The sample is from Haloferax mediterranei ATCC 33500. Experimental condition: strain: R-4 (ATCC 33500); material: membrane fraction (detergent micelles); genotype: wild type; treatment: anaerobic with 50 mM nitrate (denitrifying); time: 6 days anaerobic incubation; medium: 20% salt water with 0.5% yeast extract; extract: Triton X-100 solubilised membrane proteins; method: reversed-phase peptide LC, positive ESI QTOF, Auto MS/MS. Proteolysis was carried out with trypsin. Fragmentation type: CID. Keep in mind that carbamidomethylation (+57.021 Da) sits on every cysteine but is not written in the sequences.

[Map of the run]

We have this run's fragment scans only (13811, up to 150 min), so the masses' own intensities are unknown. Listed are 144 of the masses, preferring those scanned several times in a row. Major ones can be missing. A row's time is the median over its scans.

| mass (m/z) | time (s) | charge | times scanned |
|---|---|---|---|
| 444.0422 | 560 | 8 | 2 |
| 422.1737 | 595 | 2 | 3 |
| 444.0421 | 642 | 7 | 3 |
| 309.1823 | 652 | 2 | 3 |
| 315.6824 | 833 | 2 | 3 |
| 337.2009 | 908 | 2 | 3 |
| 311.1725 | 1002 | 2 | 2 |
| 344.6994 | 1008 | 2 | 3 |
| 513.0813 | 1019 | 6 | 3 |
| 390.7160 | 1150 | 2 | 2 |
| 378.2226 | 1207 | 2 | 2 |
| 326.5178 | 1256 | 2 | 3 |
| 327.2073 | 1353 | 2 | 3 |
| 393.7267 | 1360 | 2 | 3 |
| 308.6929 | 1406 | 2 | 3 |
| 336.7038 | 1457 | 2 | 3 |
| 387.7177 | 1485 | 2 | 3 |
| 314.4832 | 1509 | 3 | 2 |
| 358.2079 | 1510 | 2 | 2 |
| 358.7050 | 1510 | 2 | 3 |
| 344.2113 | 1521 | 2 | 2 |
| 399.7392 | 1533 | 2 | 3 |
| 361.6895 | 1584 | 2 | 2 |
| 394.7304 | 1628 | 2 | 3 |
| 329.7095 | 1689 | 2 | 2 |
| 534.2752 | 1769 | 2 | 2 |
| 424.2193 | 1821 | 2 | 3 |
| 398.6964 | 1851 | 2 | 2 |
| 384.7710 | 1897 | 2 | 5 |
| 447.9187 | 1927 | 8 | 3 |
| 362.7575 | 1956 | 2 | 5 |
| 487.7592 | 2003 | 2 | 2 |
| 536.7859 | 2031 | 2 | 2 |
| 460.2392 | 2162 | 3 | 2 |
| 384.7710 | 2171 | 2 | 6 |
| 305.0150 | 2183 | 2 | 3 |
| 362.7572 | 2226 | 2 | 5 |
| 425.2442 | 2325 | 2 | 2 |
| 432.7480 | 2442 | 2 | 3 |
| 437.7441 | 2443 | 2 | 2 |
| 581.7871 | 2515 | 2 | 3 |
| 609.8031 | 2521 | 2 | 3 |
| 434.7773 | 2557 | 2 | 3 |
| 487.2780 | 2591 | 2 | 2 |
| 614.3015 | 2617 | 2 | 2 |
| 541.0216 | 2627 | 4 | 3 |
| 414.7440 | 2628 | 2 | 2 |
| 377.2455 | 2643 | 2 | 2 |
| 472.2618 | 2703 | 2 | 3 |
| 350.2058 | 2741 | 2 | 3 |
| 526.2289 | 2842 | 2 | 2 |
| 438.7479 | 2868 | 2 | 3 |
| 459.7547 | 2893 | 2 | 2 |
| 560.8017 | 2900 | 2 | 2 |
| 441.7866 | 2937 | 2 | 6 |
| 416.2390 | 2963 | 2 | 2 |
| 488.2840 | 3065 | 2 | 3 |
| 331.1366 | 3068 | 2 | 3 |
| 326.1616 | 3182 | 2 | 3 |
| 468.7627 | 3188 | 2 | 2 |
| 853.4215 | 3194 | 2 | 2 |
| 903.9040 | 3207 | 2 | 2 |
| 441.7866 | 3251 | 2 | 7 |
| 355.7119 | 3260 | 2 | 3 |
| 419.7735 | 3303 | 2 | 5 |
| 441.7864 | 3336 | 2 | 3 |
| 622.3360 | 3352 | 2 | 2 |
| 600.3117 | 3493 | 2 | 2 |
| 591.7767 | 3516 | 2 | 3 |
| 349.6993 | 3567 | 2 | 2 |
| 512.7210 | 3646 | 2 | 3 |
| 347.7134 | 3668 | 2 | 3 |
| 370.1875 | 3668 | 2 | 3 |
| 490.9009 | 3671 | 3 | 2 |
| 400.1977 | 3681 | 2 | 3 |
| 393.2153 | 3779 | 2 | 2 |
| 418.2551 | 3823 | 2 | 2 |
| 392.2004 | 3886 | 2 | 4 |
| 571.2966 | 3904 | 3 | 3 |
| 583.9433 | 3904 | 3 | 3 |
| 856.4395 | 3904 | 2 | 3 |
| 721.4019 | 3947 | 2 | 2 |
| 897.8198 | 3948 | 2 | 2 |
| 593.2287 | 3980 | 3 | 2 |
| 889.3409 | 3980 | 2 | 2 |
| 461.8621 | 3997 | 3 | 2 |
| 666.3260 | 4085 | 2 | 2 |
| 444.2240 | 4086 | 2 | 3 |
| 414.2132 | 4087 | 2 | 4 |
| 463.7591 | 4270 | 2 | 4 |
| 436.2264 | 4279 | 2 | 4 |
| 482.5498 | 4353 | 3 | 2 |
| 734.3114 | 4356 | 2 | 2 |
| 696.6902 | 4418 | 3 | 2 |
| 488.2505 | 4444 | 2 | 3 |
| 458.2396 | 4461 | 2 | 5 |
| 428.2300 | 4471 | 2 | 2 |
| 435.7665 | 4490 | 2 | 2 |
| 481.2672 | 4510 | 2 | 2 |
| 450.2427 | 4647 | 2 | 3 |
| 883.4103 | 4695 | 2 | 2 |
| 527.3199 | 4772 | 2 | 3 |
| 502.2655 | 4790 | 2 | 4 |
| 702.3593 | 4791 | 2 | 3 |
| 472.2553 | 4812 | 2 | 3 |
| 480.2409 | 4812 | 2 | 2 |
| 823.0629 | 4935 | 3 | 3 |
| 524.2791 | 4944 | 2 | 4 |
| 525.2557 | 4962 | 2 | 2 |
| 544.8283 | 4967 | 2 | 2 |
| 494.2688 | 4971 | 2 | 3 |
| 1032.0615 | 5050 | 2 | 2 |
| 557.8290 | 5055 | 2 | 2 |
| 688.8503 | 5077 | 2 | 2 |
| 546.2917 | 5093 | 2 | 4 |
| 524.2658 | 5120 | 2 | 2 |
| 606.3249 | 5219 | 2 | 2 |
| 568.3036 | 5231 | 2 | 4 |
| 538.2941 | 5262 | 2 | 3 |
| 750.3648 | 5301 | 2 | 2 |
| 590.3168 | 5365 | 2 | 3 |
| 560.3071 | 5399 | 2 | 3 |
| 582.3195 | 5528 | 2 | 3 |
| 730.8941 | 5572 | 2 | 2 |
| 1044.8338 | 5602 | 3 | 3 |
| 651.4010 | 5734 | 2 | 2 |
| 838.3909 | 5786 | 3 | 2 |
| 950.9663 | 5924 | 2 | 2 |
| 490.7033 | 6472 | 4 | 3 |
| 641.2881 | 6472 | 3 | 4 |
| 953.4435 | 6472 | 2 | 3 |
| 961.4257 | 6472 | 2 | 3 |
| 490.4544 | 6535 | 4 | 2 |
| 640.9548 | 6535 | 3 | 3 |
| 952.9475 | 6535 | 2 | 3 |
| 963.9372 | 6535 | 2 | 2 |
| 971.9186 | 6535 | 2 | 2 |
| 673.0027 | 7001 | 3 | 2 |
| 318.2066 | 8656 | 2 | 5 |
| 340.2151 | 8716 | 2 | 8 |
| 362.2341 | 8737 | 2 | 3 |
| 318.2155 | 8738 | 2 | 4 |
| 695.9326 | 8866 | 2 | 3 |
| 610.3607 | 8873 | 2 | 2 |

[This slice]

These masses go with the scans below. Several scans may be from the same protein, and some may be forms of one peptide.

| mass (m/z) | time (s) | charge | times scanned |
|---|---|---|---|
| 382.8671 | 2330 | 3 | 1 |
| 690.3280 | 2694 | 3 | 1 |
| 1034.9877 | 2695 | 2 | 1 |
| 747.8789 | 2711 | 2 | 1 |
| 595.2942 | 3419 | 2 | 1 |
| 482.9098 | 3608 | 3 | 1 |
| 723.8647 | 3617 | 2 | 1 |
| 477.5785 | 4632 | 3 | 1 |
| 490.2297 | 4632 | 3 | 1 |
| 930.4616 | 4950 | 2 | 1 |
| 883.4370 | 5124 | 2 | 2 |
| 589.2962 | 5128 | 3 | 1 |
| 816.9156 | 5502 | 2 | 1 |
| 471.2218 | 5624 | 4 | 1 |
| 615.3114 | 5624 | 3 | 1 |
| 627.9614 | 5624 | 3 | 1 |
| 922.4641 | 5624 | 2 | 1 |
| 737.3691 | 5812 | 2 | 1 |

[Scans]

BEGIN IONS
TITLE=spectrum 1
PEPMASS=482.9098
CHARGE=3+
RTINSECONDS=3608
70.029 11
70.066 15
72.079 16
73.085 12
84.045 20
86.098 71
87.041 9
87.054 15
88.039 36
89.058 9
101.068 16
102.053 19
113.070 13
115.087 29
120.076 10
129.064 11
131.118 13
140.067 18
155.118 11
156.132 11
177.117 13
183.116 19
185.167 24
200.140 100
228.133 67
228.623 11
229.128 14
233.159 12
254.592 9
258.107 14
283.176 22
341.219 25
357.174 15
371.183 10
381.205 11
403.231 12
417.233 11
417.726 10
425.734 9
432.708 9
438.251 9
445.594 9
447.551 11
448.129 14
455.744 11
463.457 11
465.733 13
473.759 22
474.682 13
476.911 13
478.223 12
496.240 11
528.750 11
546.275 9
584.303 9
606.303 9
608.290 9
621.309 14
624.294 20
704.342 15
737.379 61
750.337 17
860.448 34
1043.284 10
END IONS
Call: AADVVQLEGM(+15.99)LER (very high)
Protein: ABC-type D-xylose/L-arabinose transporter (malK, I3R823)
Peak labels:
72.079,immonium V
84.045,immonium E-H2O
86.098,immonium L/I
88.039,immonium D
102.053,immonium E
115.087,a2+
258.107,b3+
357.174,b4+
476.911,precursor-H2O+++
496.240,y8++
546.275,y4-H2O+
584.303,b6+
621.309,y5+
750.337,y6+

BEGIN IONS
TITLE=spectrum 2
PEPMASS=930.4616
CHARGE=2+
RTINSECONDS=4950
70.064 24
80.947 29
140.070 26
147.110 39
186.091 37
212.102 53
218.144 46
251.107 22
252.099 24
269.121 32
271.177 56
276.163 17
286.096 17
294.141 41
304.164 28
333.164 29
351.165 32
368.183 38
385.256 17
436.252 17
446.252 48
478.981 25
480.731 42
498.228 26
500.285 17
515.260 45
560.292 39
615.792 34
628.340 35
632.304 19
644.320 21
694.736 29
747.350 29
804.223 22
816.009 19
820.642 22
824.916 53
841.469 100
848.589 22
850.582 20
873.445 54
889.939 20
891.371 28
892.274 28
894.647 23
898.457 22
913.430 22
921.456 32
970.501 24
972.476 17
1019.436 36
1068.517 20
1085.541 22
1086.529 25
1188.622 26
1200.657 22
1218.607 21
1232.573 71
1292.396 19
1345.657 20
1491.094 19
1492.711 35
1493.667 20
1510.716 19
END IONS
Call: NPGVFLM(+15.99)DEPLANLDAK (very high)
Protein: ABC-type D-xylose/L-arabinose transporter (malK, I3R823)
Peak labels:
70.064,immonium P
147.110,y1+
212.102,b2+
218.144,y2+
251.107,b3-H2O+
252.099,b3-NH3+
269.121,b3+
304.164,internal GVF
351.165,b4-NH3+
446.252,y4+
498.228,b5-NH3+
515.260,b5+
560.292,y5+
628.340,b6+
824.916,y15++
841.469,y8+
873.445,y16++
898.457,precursor-CH4SO++
921.456,precursor-H2O++
970.501,y9+
1019.436,b9+
1068.517,y10-NH3+
1085.541,y10+
1232.573,y11+
1345.657,y12+
1492.711,y13+
1510.716,b14-NH3+

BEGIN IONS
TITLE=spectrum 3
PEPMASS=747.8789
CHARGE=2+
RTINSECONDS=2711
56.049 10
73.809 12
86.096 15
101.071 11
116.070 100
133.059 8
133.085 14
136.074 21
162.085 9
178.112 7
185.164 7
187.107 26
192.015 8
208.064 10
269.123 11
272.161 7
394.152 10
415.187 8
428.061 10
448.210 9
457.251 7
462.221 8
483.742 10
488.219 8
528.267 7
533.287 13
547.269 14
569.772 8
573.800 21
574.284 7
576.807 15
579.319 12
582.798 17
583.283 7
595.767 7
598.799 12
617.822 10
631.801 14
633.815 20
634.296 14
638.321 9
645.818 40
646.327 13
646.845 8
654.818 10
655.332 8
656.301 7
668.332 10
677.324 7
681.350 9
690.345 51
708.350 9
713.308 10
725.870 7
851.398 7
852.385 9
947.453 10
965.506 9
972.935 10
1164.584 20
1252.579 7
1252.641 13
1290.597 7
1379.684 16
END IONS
Call: AISHGIESGIQASGAP (moderate)
Protein: ABC-type D-xylose/L-arabinose transporter (malK, I3R823), if the peptide is right
Peak labels:
86.096,immonium L/I
101.071,immonium Q
116.070,y1+
187.107,y2+
272.161,b3+
573.800,b12-H2O++
574.284,b12-NH3++
579.319,b6+
582.798,b12++
645.818,b14-H2O++
646.327,b14-NH3++
654.818,b14++
681.350,b15-H2O++
690.345,b15++
708.350,b7+
965.506,b10+
1164.584,b12+
1379.684,b15+

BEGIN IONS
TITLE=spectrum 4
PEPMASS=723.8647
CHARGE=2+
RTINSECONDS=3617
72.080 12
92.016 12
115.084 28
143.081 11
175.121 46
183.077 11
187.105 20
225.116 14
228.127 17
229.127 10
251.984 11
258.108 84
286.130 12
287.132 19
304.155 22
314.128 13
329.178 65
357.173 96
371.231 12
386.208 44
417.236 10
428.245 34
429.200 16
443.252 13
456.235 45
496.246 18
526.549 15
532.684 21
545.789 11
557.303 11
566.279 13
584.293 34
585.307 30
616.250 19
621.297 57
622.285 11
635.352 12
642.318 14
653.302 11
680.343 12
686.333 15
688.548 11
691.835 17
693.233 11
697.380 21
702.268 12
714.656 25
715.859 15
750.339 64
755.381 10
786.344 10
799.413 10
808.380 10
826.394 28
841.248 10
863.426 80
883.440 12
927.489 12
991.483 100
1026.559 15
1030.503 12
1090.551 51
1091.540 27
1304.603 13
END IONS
The same neutral mass as scan 1, at another charge and at about the same time. Shared peaks include that scan's b3+, b4+, b6+, y5+, y6+ and y8++.
Call: AADVVQLEGM(+15.99)LER (very high)
Protein: ABC-type D-xylose/L-arabinose transporter (malK, I3R823)
Peak labels:
72.080,immonium V
115.084,a2+
143.081,b2+
175.121,y1+
258.108,b3+
287.132,y2-NH3+
304.155,y2+
329.178,a4+
357.173,b4+
417.236,y3+
428.245,a5+
456.235,b5+
496.246,y8++
545.789,y9++
557.303,y5-CH4SO+
566.279,b6-H2O+
584.293,b6+
621.297,y5+
697.380,b7+
750.339,y6+
863.426,y7+
883.440,b9+
927.489,y8-CH4SO+
991.483,y8+
1026.559,y9-CH4SO+
1030.503,b10+
1090.551,y9+

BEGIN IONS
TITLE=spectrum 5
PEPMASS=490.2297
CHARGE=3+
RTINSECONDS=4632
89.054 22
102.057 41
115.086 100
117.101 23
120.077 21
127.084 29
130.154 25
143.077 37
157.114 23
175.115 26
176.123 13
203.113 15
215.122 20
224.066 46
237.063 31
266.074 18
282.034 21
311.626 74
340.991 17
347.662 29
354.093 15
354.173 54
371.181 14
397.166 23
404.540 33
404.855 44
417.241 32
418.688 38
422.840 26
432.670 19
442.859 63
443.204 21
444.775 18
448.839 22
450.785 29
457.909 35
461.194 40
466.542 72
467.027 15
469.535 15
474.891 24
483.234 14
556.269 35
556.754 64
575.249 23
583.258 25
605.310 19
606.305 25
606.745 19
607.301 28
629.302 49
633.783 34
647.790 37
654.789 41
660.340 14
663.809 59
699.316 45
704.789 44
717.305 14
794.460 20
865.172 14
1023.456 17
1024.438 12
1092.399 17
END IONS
Call: AADVVQLEGMLER with a calcium ion in place of two protons (+37.947 Da); the site is not settled (very low)
Protein: ABC-type D-xylose/L-arabinose transporter (malK, I3R823), if the peptide is right
Peak labels:
115.086,a2+
417.241,y3+
605.310,y5+
654.789,y11-H2O++
663.809,y11++
699.316,y12++

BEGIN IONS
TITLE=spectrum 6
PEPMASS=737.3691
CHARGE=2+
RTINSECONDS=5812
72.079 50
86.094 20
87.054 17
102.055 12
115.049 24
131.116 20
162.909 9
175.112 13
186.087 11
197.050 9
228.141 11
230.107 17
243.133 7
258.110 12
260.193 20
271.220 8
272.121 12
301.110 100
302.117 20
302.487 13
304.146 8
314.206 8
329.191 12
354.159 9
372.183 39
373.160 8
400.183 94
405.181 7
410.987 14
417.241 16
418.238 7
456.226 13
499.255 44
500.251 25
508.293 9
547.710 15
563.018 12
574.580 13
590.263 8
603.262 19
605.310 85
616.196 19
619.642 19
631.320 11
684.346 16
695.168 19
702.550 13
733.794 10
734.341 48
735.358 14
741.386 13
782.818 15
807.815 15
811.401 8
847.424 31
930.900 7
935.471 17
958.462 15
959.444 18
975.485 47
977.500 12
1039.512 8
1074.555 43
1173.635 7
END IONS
Call: (+43.01)-AADVVQLEGMLER (high)
Protein: ABC-type D-xylose/L-arabinose transporter (malK, I3R823)
Peak labels:
72.079,immonium V
86.094,immonium L/I
87.054,a1+
102.055,immonium E
115.049,b1+
186.087,b2+
243.133,internal LE
301.110,b3+
372.183,a4+
400.183,b4+
417.241,y3+
499.255,b5+
605.310,y5+
734.341,y6+
847.424,y7+
958.462,y8-NH3+
975.485,y8+
1074.555,y9+
1173.635,y10+

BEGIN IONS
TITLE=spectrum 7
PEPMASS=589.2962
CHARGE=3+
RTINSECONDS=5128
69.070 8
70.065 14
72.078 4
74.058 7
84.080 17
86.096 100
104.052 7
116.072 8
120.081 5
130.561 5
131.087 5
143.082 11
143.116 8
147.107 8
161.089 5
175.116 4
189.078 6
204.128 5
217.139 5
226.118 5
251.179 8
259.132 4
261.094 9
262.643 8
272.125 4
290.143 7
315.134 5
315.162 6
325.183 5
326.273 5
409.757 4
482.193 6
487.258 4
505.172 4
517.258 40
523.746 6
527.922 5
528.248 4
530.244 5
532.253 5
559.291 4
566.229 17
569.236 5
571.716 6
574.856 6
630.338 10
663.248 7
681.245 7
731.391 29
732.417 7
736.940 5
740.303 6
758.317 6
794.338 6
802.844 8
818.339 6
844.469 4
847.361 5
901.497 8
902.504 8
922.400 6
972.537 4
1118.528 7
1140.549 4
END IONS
Call: STTMEMIAGLTIPSEGK (high)
Protein: ABC-type D-xylose/L-arabinose transporter (malK, I3R823)
Peak labels:
70.065,immonium P
84.080,immonium K-NH3
86.096,immonium L/I
104.052,immonium M
161.089,a2+
259.132,y5++
272.125,b3-H2O+
315.162,y3-H2O+
517.258,y5+
630.338,y6+
663.248,b6-H2O+
681.245,b6+
731.391,y7+
794.338,b7+
844.469,y8+
847.361,b8-H2O+
901.497,y9+
902.504,y9+ M+1
922.400,b9+
972.537,y10+
1118.528,b11-H2O+

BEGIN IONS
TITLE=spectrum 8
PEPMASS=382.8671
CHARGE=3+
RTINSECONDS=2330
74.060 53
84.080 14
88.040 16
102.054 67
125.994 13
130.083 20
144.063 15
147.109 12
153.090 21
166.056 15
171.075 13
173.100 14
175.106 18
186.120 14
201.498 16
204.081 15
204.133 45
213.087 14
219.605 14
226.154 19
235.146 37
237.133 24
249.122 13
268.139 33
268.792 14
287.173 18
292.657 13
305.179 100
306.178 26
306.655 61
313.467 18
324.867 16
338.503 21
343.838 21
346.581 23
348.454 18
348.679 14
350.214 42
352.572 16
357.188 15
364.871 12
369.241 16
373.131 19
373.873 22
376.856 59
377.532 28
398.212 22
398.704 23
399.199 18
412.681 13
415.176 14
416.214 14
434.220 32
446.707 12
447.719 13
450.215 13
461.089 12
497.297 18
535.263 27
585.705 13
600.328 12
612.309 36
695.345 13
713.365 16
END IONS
Call: VHLFDTETGK (high)
Protein: ABC-type D-xylose/L-arabinose transporter (malK, I3R823)
Peak labels:
74.060,y1++
84.080,immonium K-NH3
88.040,immonium D
102.054,immonium E
130.083,y1-NH3+
147.109,y1+
204.133,y2+
237.133,b2+
268.139,y5++
287.173,y3-H2O+
305.179,y3+
306.655,b5++
350.214,b3+
357.188,b6++
376.856,precursor-H2O+++
416.214,y4-H2O+
434.220,y4+
535.263,y5+
612.309,b5+
695.345,b6-H2O+
713.365,b6+

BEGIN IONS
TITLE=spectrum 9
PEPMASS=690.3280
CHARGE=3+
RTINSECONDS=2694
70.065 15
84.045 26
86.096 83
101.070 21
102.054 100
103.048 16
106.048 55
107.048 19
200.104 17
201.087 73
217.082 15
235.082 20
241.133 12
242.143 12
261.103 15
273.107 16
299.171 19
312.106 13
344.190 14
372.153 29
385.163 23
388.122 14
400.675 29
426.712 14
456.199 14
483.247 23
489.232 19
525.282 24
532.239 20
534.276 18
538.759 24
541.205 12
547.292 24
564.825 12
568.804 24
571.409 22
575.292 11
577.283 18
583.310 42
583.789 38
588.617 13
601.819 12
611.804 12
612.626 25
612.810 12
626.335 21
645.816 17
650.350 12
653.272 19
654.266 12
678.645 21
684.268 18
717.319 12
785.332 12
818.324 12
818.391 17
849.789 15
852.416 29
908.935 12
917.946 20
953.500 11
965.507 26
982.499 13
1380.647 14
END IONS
Call: AISHGIESGIQASGAPGTEAES (low)
Protein: ABC-type D-xylose/L-arabinose transporter (malK, I3R823), if the peptide is right
Peak labels:
70.065,immonium P
84.045,immonium E-H2O
86.096,immonium L/I
101.070,immonium Q
102.054,immonium E
106.048,y1+
217.082,y2-H2O+
299.171,internal GIQ
426.712,b9++
483.247,b10++
538.759,b11-NH3++
547.292,b11++
645.816,b14-H2O++
852.416,b9+
908.935,b20-H2O++
917.946,b20++
965.507,b10+

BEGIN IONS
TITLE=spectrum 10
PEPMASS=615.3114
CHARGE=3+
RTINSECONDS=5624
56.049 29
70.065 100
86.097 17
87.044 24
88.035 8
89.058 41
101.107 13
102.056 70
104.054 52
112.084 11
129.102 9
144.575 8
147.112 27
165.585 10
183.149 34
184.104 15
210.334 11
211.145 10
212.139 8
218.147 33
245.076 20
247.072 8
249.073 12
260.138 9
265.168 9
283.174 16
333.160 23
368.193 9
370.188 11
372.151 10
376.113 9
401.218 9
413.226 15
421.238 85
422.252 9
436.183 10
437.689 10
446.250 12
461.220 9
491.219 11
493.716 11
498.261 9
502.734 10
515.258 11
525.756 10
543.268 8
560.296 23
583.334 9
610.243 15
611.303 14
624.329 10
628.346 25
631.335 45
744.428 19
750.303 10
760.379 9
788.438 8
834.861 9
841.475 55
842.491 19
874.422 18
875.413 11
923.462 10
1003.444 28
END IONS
Compared with scan 2, the neutral mass is about 16.00 Da lighter. Recurring here: that scan's b5+, b6+, y1+, y2+, y4+, y5+ and y8+. Shifted by that mass: scan 2's b9+ to 1003.444.
Call: NPGVFLMDEPLANLDAK (very high)
Protein: ABC-type D-xylose/L-arabinose transporter (malK, I3R823)
Peak labels:
70.065,immonium P
86.097,immonium L/I
101.107,immonium K
102.056,immonium E
104.054,immonium M
129.102,y1-H2O+
147.112,y1+
183.149,internal PL-CO
184.104,a2+
211.145,internal PL
218.147,y2+
245.076,internal DE
247.072,internal MD
368.193,b4+
376.113,internal MDE
401.218,internal PGVF
421.238,y8++
446.250,y4+
515.258,b5+
543.268,y10++
560.296,y5+
611.303,b6-NH3+
624.329,internal PLANLD
628.346,b6+
631.335,y6+
744.428,y7+
841.475,y8+
874.422,b8+
1003.444,b9+

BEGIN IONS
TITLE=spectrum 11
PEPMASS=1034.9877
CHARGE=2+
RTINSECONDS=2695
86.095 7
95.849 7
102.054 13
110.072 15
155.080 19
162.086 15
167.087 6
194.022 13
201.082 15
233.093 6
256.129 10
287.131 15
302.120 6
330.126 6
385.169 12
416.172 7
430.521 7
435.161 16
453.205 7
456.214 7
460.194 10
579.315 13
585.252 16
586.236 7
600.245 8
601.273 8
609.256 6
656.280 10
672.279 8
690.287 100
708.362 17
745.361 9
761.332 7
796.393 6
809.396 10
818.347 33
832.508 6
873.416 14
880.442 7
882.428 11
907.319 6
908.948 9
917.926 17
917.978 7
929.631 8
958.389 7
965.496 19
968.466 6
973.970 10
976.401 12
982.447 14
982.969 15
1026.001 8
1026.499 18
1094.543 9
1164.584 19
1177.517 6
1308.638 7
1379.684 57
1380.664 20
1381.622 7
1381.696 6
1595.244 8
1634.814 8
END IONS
Call: AISHGIESGIQASGAPGTEAES (high)
Protein: ABC-type D-xylose/L-arabinose transporter (malK, I3R823)
Peak labels:
86.095,immonium L/I
102.054,immonium E
110.072,immonium H
155.080,internal PG
256.129,internal PGT
287.131,internal QAS
330.126,internal EAE
385.169,internal PGTE
435.161,y4+
579.315,b6+
672.279,y7-H2O+
690.287,y7+
708.362,b7+
761.332,y8+
809.396,b18-NH3++
818.347,y9+
873.416,b19-H2O++
882.428,b19++
908.948,b20-H2O++
917.926,b20++
958.389,y11-H2O+
965.496,b10+
973.970,b21-NH3++
976.401,y11+
982.447,b21++
1026.001,precursor-H2O++
1026.499,precursor-H2O++ M+1
1164.584,b12+
1308.638,b14+
1379.684,b15+
1634.814,b18+

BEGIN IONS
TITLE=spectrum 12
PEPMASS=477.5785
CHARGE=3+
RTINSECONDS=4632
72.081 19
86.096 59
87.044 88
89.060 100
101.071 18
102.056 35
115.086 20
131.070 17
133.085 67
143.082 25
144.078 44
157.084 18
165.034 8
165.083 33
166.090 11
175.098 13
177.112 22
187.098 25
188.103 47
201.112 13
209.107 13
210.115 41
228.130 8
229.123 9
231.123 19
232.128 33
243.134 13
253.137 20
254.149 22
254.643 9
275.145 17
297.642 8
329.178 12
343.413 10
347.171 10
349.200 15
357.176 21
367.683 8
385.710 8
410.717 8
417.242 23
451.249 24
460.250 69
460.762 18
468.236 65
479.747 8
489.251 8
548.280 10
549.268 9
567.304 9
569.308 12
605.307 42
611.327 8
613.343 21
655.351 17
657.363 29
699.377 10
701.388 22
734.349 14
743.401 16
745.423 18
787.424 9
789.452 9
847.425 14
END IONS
Relative to scan 1, the neutral mass is about 15.99 Da lighter. Shared peaks include that scan's b4+. Shifted by that mass: that scan's y5+ to 605.307, y6+ to 734.349.
Call: AADVVQLEGMLER (very high)
Protein: ABC-type D-xylose/L-arabinose transporter (malK, I3R823)
Peak labels:
72.081,immonium V
86.096,immonium L/I
101.071,immonium Q
102.056,immonium E
115.086,a2+
143.082,b2+
357.176,b4+
367.683,y6++
417.242,y3+
548.280,y4+
605.307,y5+
734.349,y6+
847.425,y7+

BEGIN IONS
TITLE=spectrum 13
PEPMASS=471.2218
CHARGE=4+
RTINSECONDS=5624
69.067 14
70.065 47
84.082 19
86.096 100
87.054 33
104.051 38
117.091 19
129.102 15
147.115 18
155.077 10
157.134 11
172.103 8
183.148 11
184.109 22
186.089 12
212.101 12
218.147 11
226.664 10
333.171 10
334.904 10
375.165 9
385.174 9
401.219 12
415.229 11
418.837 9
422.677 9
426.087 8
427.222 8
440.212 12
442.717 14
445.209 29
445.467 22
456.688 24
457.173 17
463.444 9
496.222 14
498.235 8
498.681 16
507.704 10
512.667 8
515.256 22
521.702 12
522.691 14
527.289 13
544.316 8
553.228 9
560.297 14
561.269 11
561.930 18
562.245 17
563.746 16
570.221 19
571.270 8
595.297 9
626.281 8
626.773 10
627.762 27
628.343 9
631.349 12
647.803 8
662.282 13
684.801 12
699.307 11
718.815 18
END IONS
Against scan 10, the neutral mass is about 37.95 Da heavier. Recurring here: that scan's b5+, b6+, y1+, y2+ and y5+. Moved by the same mass, divided by the ion's charge: scan 10's y10++ to 562.245.
Call: NPGVFLMDEPLANLDAK with a calcium ion in place of two protons (+37.947 Da) (unlocalised) (high)
Protein: ABC-type D-xylose/L-arabinose transporter (malK, I3R823)
Peak labels:
70.065,immonium P
86.096,immonium L/I
87.054,a1+
104.051,immonium M
129.102,y1-H2O+
147.115,y1+
184.109,a2+
212.101,b2+
218.147,y2+
333.171,y3+
498.235,b5-NH3+
515.256,b5+
560.297,y5+
562.245,y10++
627.762,y11++
628.343,b6+

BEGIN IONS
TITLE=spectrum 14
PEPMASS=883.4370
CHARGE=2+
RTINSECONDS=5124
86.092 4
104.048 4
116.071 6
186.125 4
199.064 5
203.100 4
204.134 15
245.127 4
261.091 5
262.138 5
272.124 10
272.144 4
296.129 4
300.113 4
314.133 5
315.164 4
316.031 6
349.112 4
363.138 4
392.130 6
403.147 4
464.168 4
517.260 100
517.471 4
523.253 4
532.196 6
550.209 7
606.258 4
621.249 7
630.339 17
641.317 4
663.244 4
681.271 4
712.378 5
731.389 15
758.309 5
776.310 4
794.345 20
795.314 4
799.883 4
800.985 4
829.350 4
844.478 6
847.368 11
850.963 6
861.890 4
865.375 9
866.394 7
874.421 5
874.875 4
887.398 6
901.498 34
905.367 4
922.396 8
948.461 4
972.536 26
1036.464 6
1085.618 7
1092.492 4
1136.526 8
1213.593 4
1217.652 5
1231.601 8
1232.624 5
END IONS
The same neutral mass as scan 7, in a different charge state and at about the same time. Shared peaks include that scan's b7+, b9+, y5+, y6+, y7+, y8+, y9+ and y10+.
Call: STTMEMIAGLTIPSEGK (very high)
Protein: ABC-type D-xylose/L-arabinose transporter (malK, I3R823)
Peak labels:
186.125,y2-H2O+
203.100,internal TT
204.134,y2+
261.091,internal ME
262.138,a3+
272.124,b3-H2O+
314.133,internal PSE
315.164,y3-H2O+
392.130,internal MEM
517.260,y5+
550.209,b5+
630.339,y6+
663.244,b6-H2O+
731.389,y7+
794.345,b7+
844.478,y8+
847.368,b8-H2O+
865.375,b8+
874.421,precursor-H2O++
901.498,y9+
922.396,b9+
972.536,y10+
1085.618,y11+
1136.526,b11+
1231.601,b12-H2O+

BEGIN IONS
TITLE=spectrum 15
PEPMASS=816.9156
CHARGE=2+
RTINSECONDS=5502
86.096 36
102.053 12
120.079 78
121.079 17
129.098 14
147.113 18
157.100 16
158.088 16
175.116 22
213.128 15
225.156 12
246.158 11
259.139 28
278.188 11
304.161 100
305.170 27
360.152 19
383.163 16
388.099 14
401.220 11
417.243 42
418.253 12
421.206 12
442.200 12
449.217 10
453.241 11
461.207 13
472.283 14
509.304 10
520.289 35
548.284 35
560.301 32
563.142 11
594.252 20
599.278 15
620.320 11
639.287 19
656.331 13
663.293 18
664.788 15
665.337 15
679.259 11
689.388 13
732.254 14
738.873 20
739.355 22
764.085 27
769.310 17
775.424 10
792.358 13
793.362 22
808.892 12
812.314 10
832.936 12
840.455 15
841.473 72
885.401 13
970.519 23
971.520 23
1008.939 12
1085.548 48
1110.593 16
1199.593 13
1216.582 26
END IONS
Compared with scan 10, the neutral mass is about 211.10 Da lighter. Recurring here: scan 10's y1+, y5+ and y8+. Moved by the same mass: that scan's b4+ to 157.100 (b2+ here), b5+ to 304.161 (b3+ here), b6+ to 417.243 (b4+ here), b9+ to 792.358 (b7+ here).
Call: GVFLMDEPLANLDAK (very high)
Protein: ABC-type D-xylose/L-arabinose transporter (malK, I3R823)
Peak labels:
86.096,immonium L/I
120.079,immonium F
147.113,y1+
157.100,b2+
304.161,b3+
417.243,b4+
509.304,internal PLANL
548.284,b5+
560.301,y5+
656.331,y12-H2O++
665.337,y12++
738.873,y13++
792.358,b7+
841.473,y8+
970.519,y9+
971.520,y9+ M+1
1085.548,y10+
1216.582,y11+

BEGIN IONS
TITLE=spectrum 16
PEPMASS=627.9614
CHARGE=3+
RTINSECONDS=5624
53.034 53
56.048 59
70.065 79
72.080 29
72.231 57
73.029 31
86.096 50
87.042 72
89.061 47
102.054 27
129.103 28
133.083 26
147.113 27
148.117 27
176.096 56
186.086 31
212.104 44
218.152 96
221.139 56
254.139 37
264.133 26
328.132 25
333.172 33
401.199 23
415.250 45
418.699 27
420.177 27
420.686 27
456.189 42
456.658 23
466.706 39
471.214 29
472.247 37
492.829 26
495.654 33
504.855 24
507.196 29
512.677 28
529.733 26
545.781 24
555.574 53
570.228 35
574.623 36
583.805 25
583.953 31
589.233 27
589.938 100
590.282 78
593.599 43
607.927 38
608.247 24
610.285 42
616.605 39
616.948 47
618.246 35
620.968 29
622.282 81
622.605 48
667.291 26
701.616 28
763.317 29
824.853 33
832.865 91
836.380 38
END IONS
Call: unassigned

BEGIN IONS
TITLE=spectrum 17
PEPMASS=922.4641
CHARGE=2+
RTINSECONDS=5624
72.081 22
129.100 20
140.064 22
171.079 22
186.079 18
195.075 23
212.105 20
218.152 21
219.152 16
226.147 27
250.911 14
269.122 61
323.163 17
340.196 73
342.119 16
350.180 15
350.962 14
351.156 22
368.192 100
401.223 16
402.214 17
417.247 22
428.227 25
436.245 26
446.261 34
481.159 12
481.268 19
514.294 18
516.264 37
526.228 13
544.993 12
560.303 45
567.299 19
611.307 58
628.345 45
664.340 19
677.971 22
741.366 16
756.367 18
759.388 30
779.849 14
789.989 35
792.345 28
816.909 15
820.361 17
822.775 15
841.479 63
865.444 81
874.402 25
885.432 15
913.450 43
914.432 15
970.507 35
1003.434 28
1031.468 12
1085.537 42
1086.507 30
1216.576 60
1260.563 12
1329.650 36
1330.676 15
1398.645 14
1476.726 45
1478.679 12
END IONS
The same neutral mass as scan 10, at another charge and at about the same time. Shared peaks include scan 10's b4+, b6+, b8+, b9+, y2+, y4+, y5+ and y8+.
Call: NPGVFLMDEPLANLDAK (very high)
Protein: ABC-type D-xylose/L-arabinose transporter (malK, I3R823)
Peak labels:
72.081,immonium V
129.100,y1-H2O+
195.075,b2-NH3+
212.105,b2+
218.152,y2+
269.122,b3+
340.196,a4+
350.180,b4-H2O+
368.192,b4+
417.247,internal GVFL
446.261,y4+
560.303,y5+
611.307,b6-NH3+
628.345,b6+
741.366,b7-H2O+
759.388,b7+
816.909,y15++
841.479,y8+
865.444,y16++
874.402,b8+
913.450,precursor-H2O++
970.507,y9+
1003.434,b9+
1085.537,y10+
1216.576,y11+
1329.650,y12+
1398.645,b13+
1476.726,y13+

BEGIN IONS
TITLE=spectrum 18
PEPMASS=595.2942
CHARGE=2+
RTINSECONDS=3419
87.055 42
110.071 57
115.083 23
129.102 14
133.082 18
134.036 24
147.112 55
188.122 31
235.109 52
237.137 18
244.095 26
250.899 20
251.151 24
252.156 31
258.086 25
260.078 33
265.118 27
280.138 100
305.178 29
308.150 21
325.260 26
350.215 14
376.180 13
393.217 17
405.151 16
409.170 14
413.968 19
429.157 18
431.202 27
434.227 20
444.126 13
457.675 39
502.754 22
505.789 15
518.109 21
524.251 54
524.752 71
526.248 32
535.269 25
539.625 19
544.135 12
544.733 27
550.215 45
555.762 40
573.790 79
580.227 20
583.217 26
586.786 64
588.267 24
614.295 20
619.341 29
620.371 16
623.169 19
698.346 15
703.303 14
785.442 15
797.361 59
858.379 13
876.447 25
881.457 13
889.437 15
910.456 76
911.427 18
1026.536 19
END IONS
Relative to scan 8, this peptide measures about 42.99 Da heavier. Shared peaks include that scan's y1+, y3+, y4+ and y5+. Moved by the same mass: that scan's b3+ to 393.217.
Call: (+43.01)-VHLFDTETGK (high)
Protein: ABC-type D-xylose/L-arabinose transporter (malK, I3R823)
Peak labels:
110.071,immonium H
129.102,y1-H2O+
147.112,y1+
280.138,b2+
305.178,y3+
393.217,b3+
434.227,y4+
524.251,y9++
524.752,y9++ M+1
535.269,y5+
586.786,precursor-NH3++
797.361,y7+
910.456,y8+

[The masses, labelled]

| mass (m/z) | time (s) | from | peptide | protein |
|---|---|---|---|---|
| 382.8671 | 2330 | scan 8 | VHLFDTETGK | malK |
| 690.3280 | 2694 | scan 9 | AISHGIESGIQASGAPGTEAES (only a guess) | malK, if the peptide is right |
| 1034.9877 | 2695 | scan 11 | AISHGIESGIQASGAPGTEAES | malK |
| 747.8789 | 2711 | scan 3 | AISHGIESGIQASGAP (uncertain) | malK, if the peptide is right |
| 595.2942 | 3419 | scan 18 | (+43.01)-VHLFDTETGK | malK |
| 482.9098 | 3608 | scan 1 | AADVVQLEGM(+15.99)LER | malK |
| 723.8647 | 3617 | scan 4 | AADVVQLEGM(+15.99)LER | malK |
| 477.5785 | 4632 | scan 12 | AADVVQLEGMLER | malK |
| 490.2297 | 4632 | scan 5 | AADVVQLEGMLER with a calcium ion in place of two protons (+37.947 Da); the site is not settled (only a guess) | malK, if the peptide is right |
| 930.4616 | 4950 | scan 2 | NPGVFLM(+15.99)DEPLANLDAK | malK |
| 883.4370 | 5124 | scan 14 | STTMEMIAGLTIPSEGK | malK |
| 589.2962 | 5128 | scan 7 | STTMEMIAGLTIPSEGK | malK |
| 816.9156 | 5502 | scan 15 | GVFLMDEPLANLDAK | malK |
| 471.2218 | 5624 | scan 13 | NPGVFLMDEPLANLDAK + a calcium ion in place of two protons (+37.947 Da) (site open) | malK |
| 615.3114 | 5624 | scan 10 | NPGVFLMDEPLANLDAK | malK |
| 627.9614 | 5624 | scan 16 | no label | - |
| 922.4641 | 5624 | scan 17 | NPGVFLMDEPLANLDAK | malK |
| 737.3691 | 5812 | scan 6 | (+43.01)-AADVVQLEGMLER | malK |

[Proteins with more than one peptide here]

- Scans 1, 2, 4, 6, 7, 8, 10, 11, 12, 13, 14, 15, 17 and 18: 6 peptides of ABC-type D-xylose/L-arabinose transporter (malK, I3R823). These scans cover residues 43-59, 117-129, 151-167 and 362-393 of its 395 residues. Scans 3, 5 and 9 may belong here too.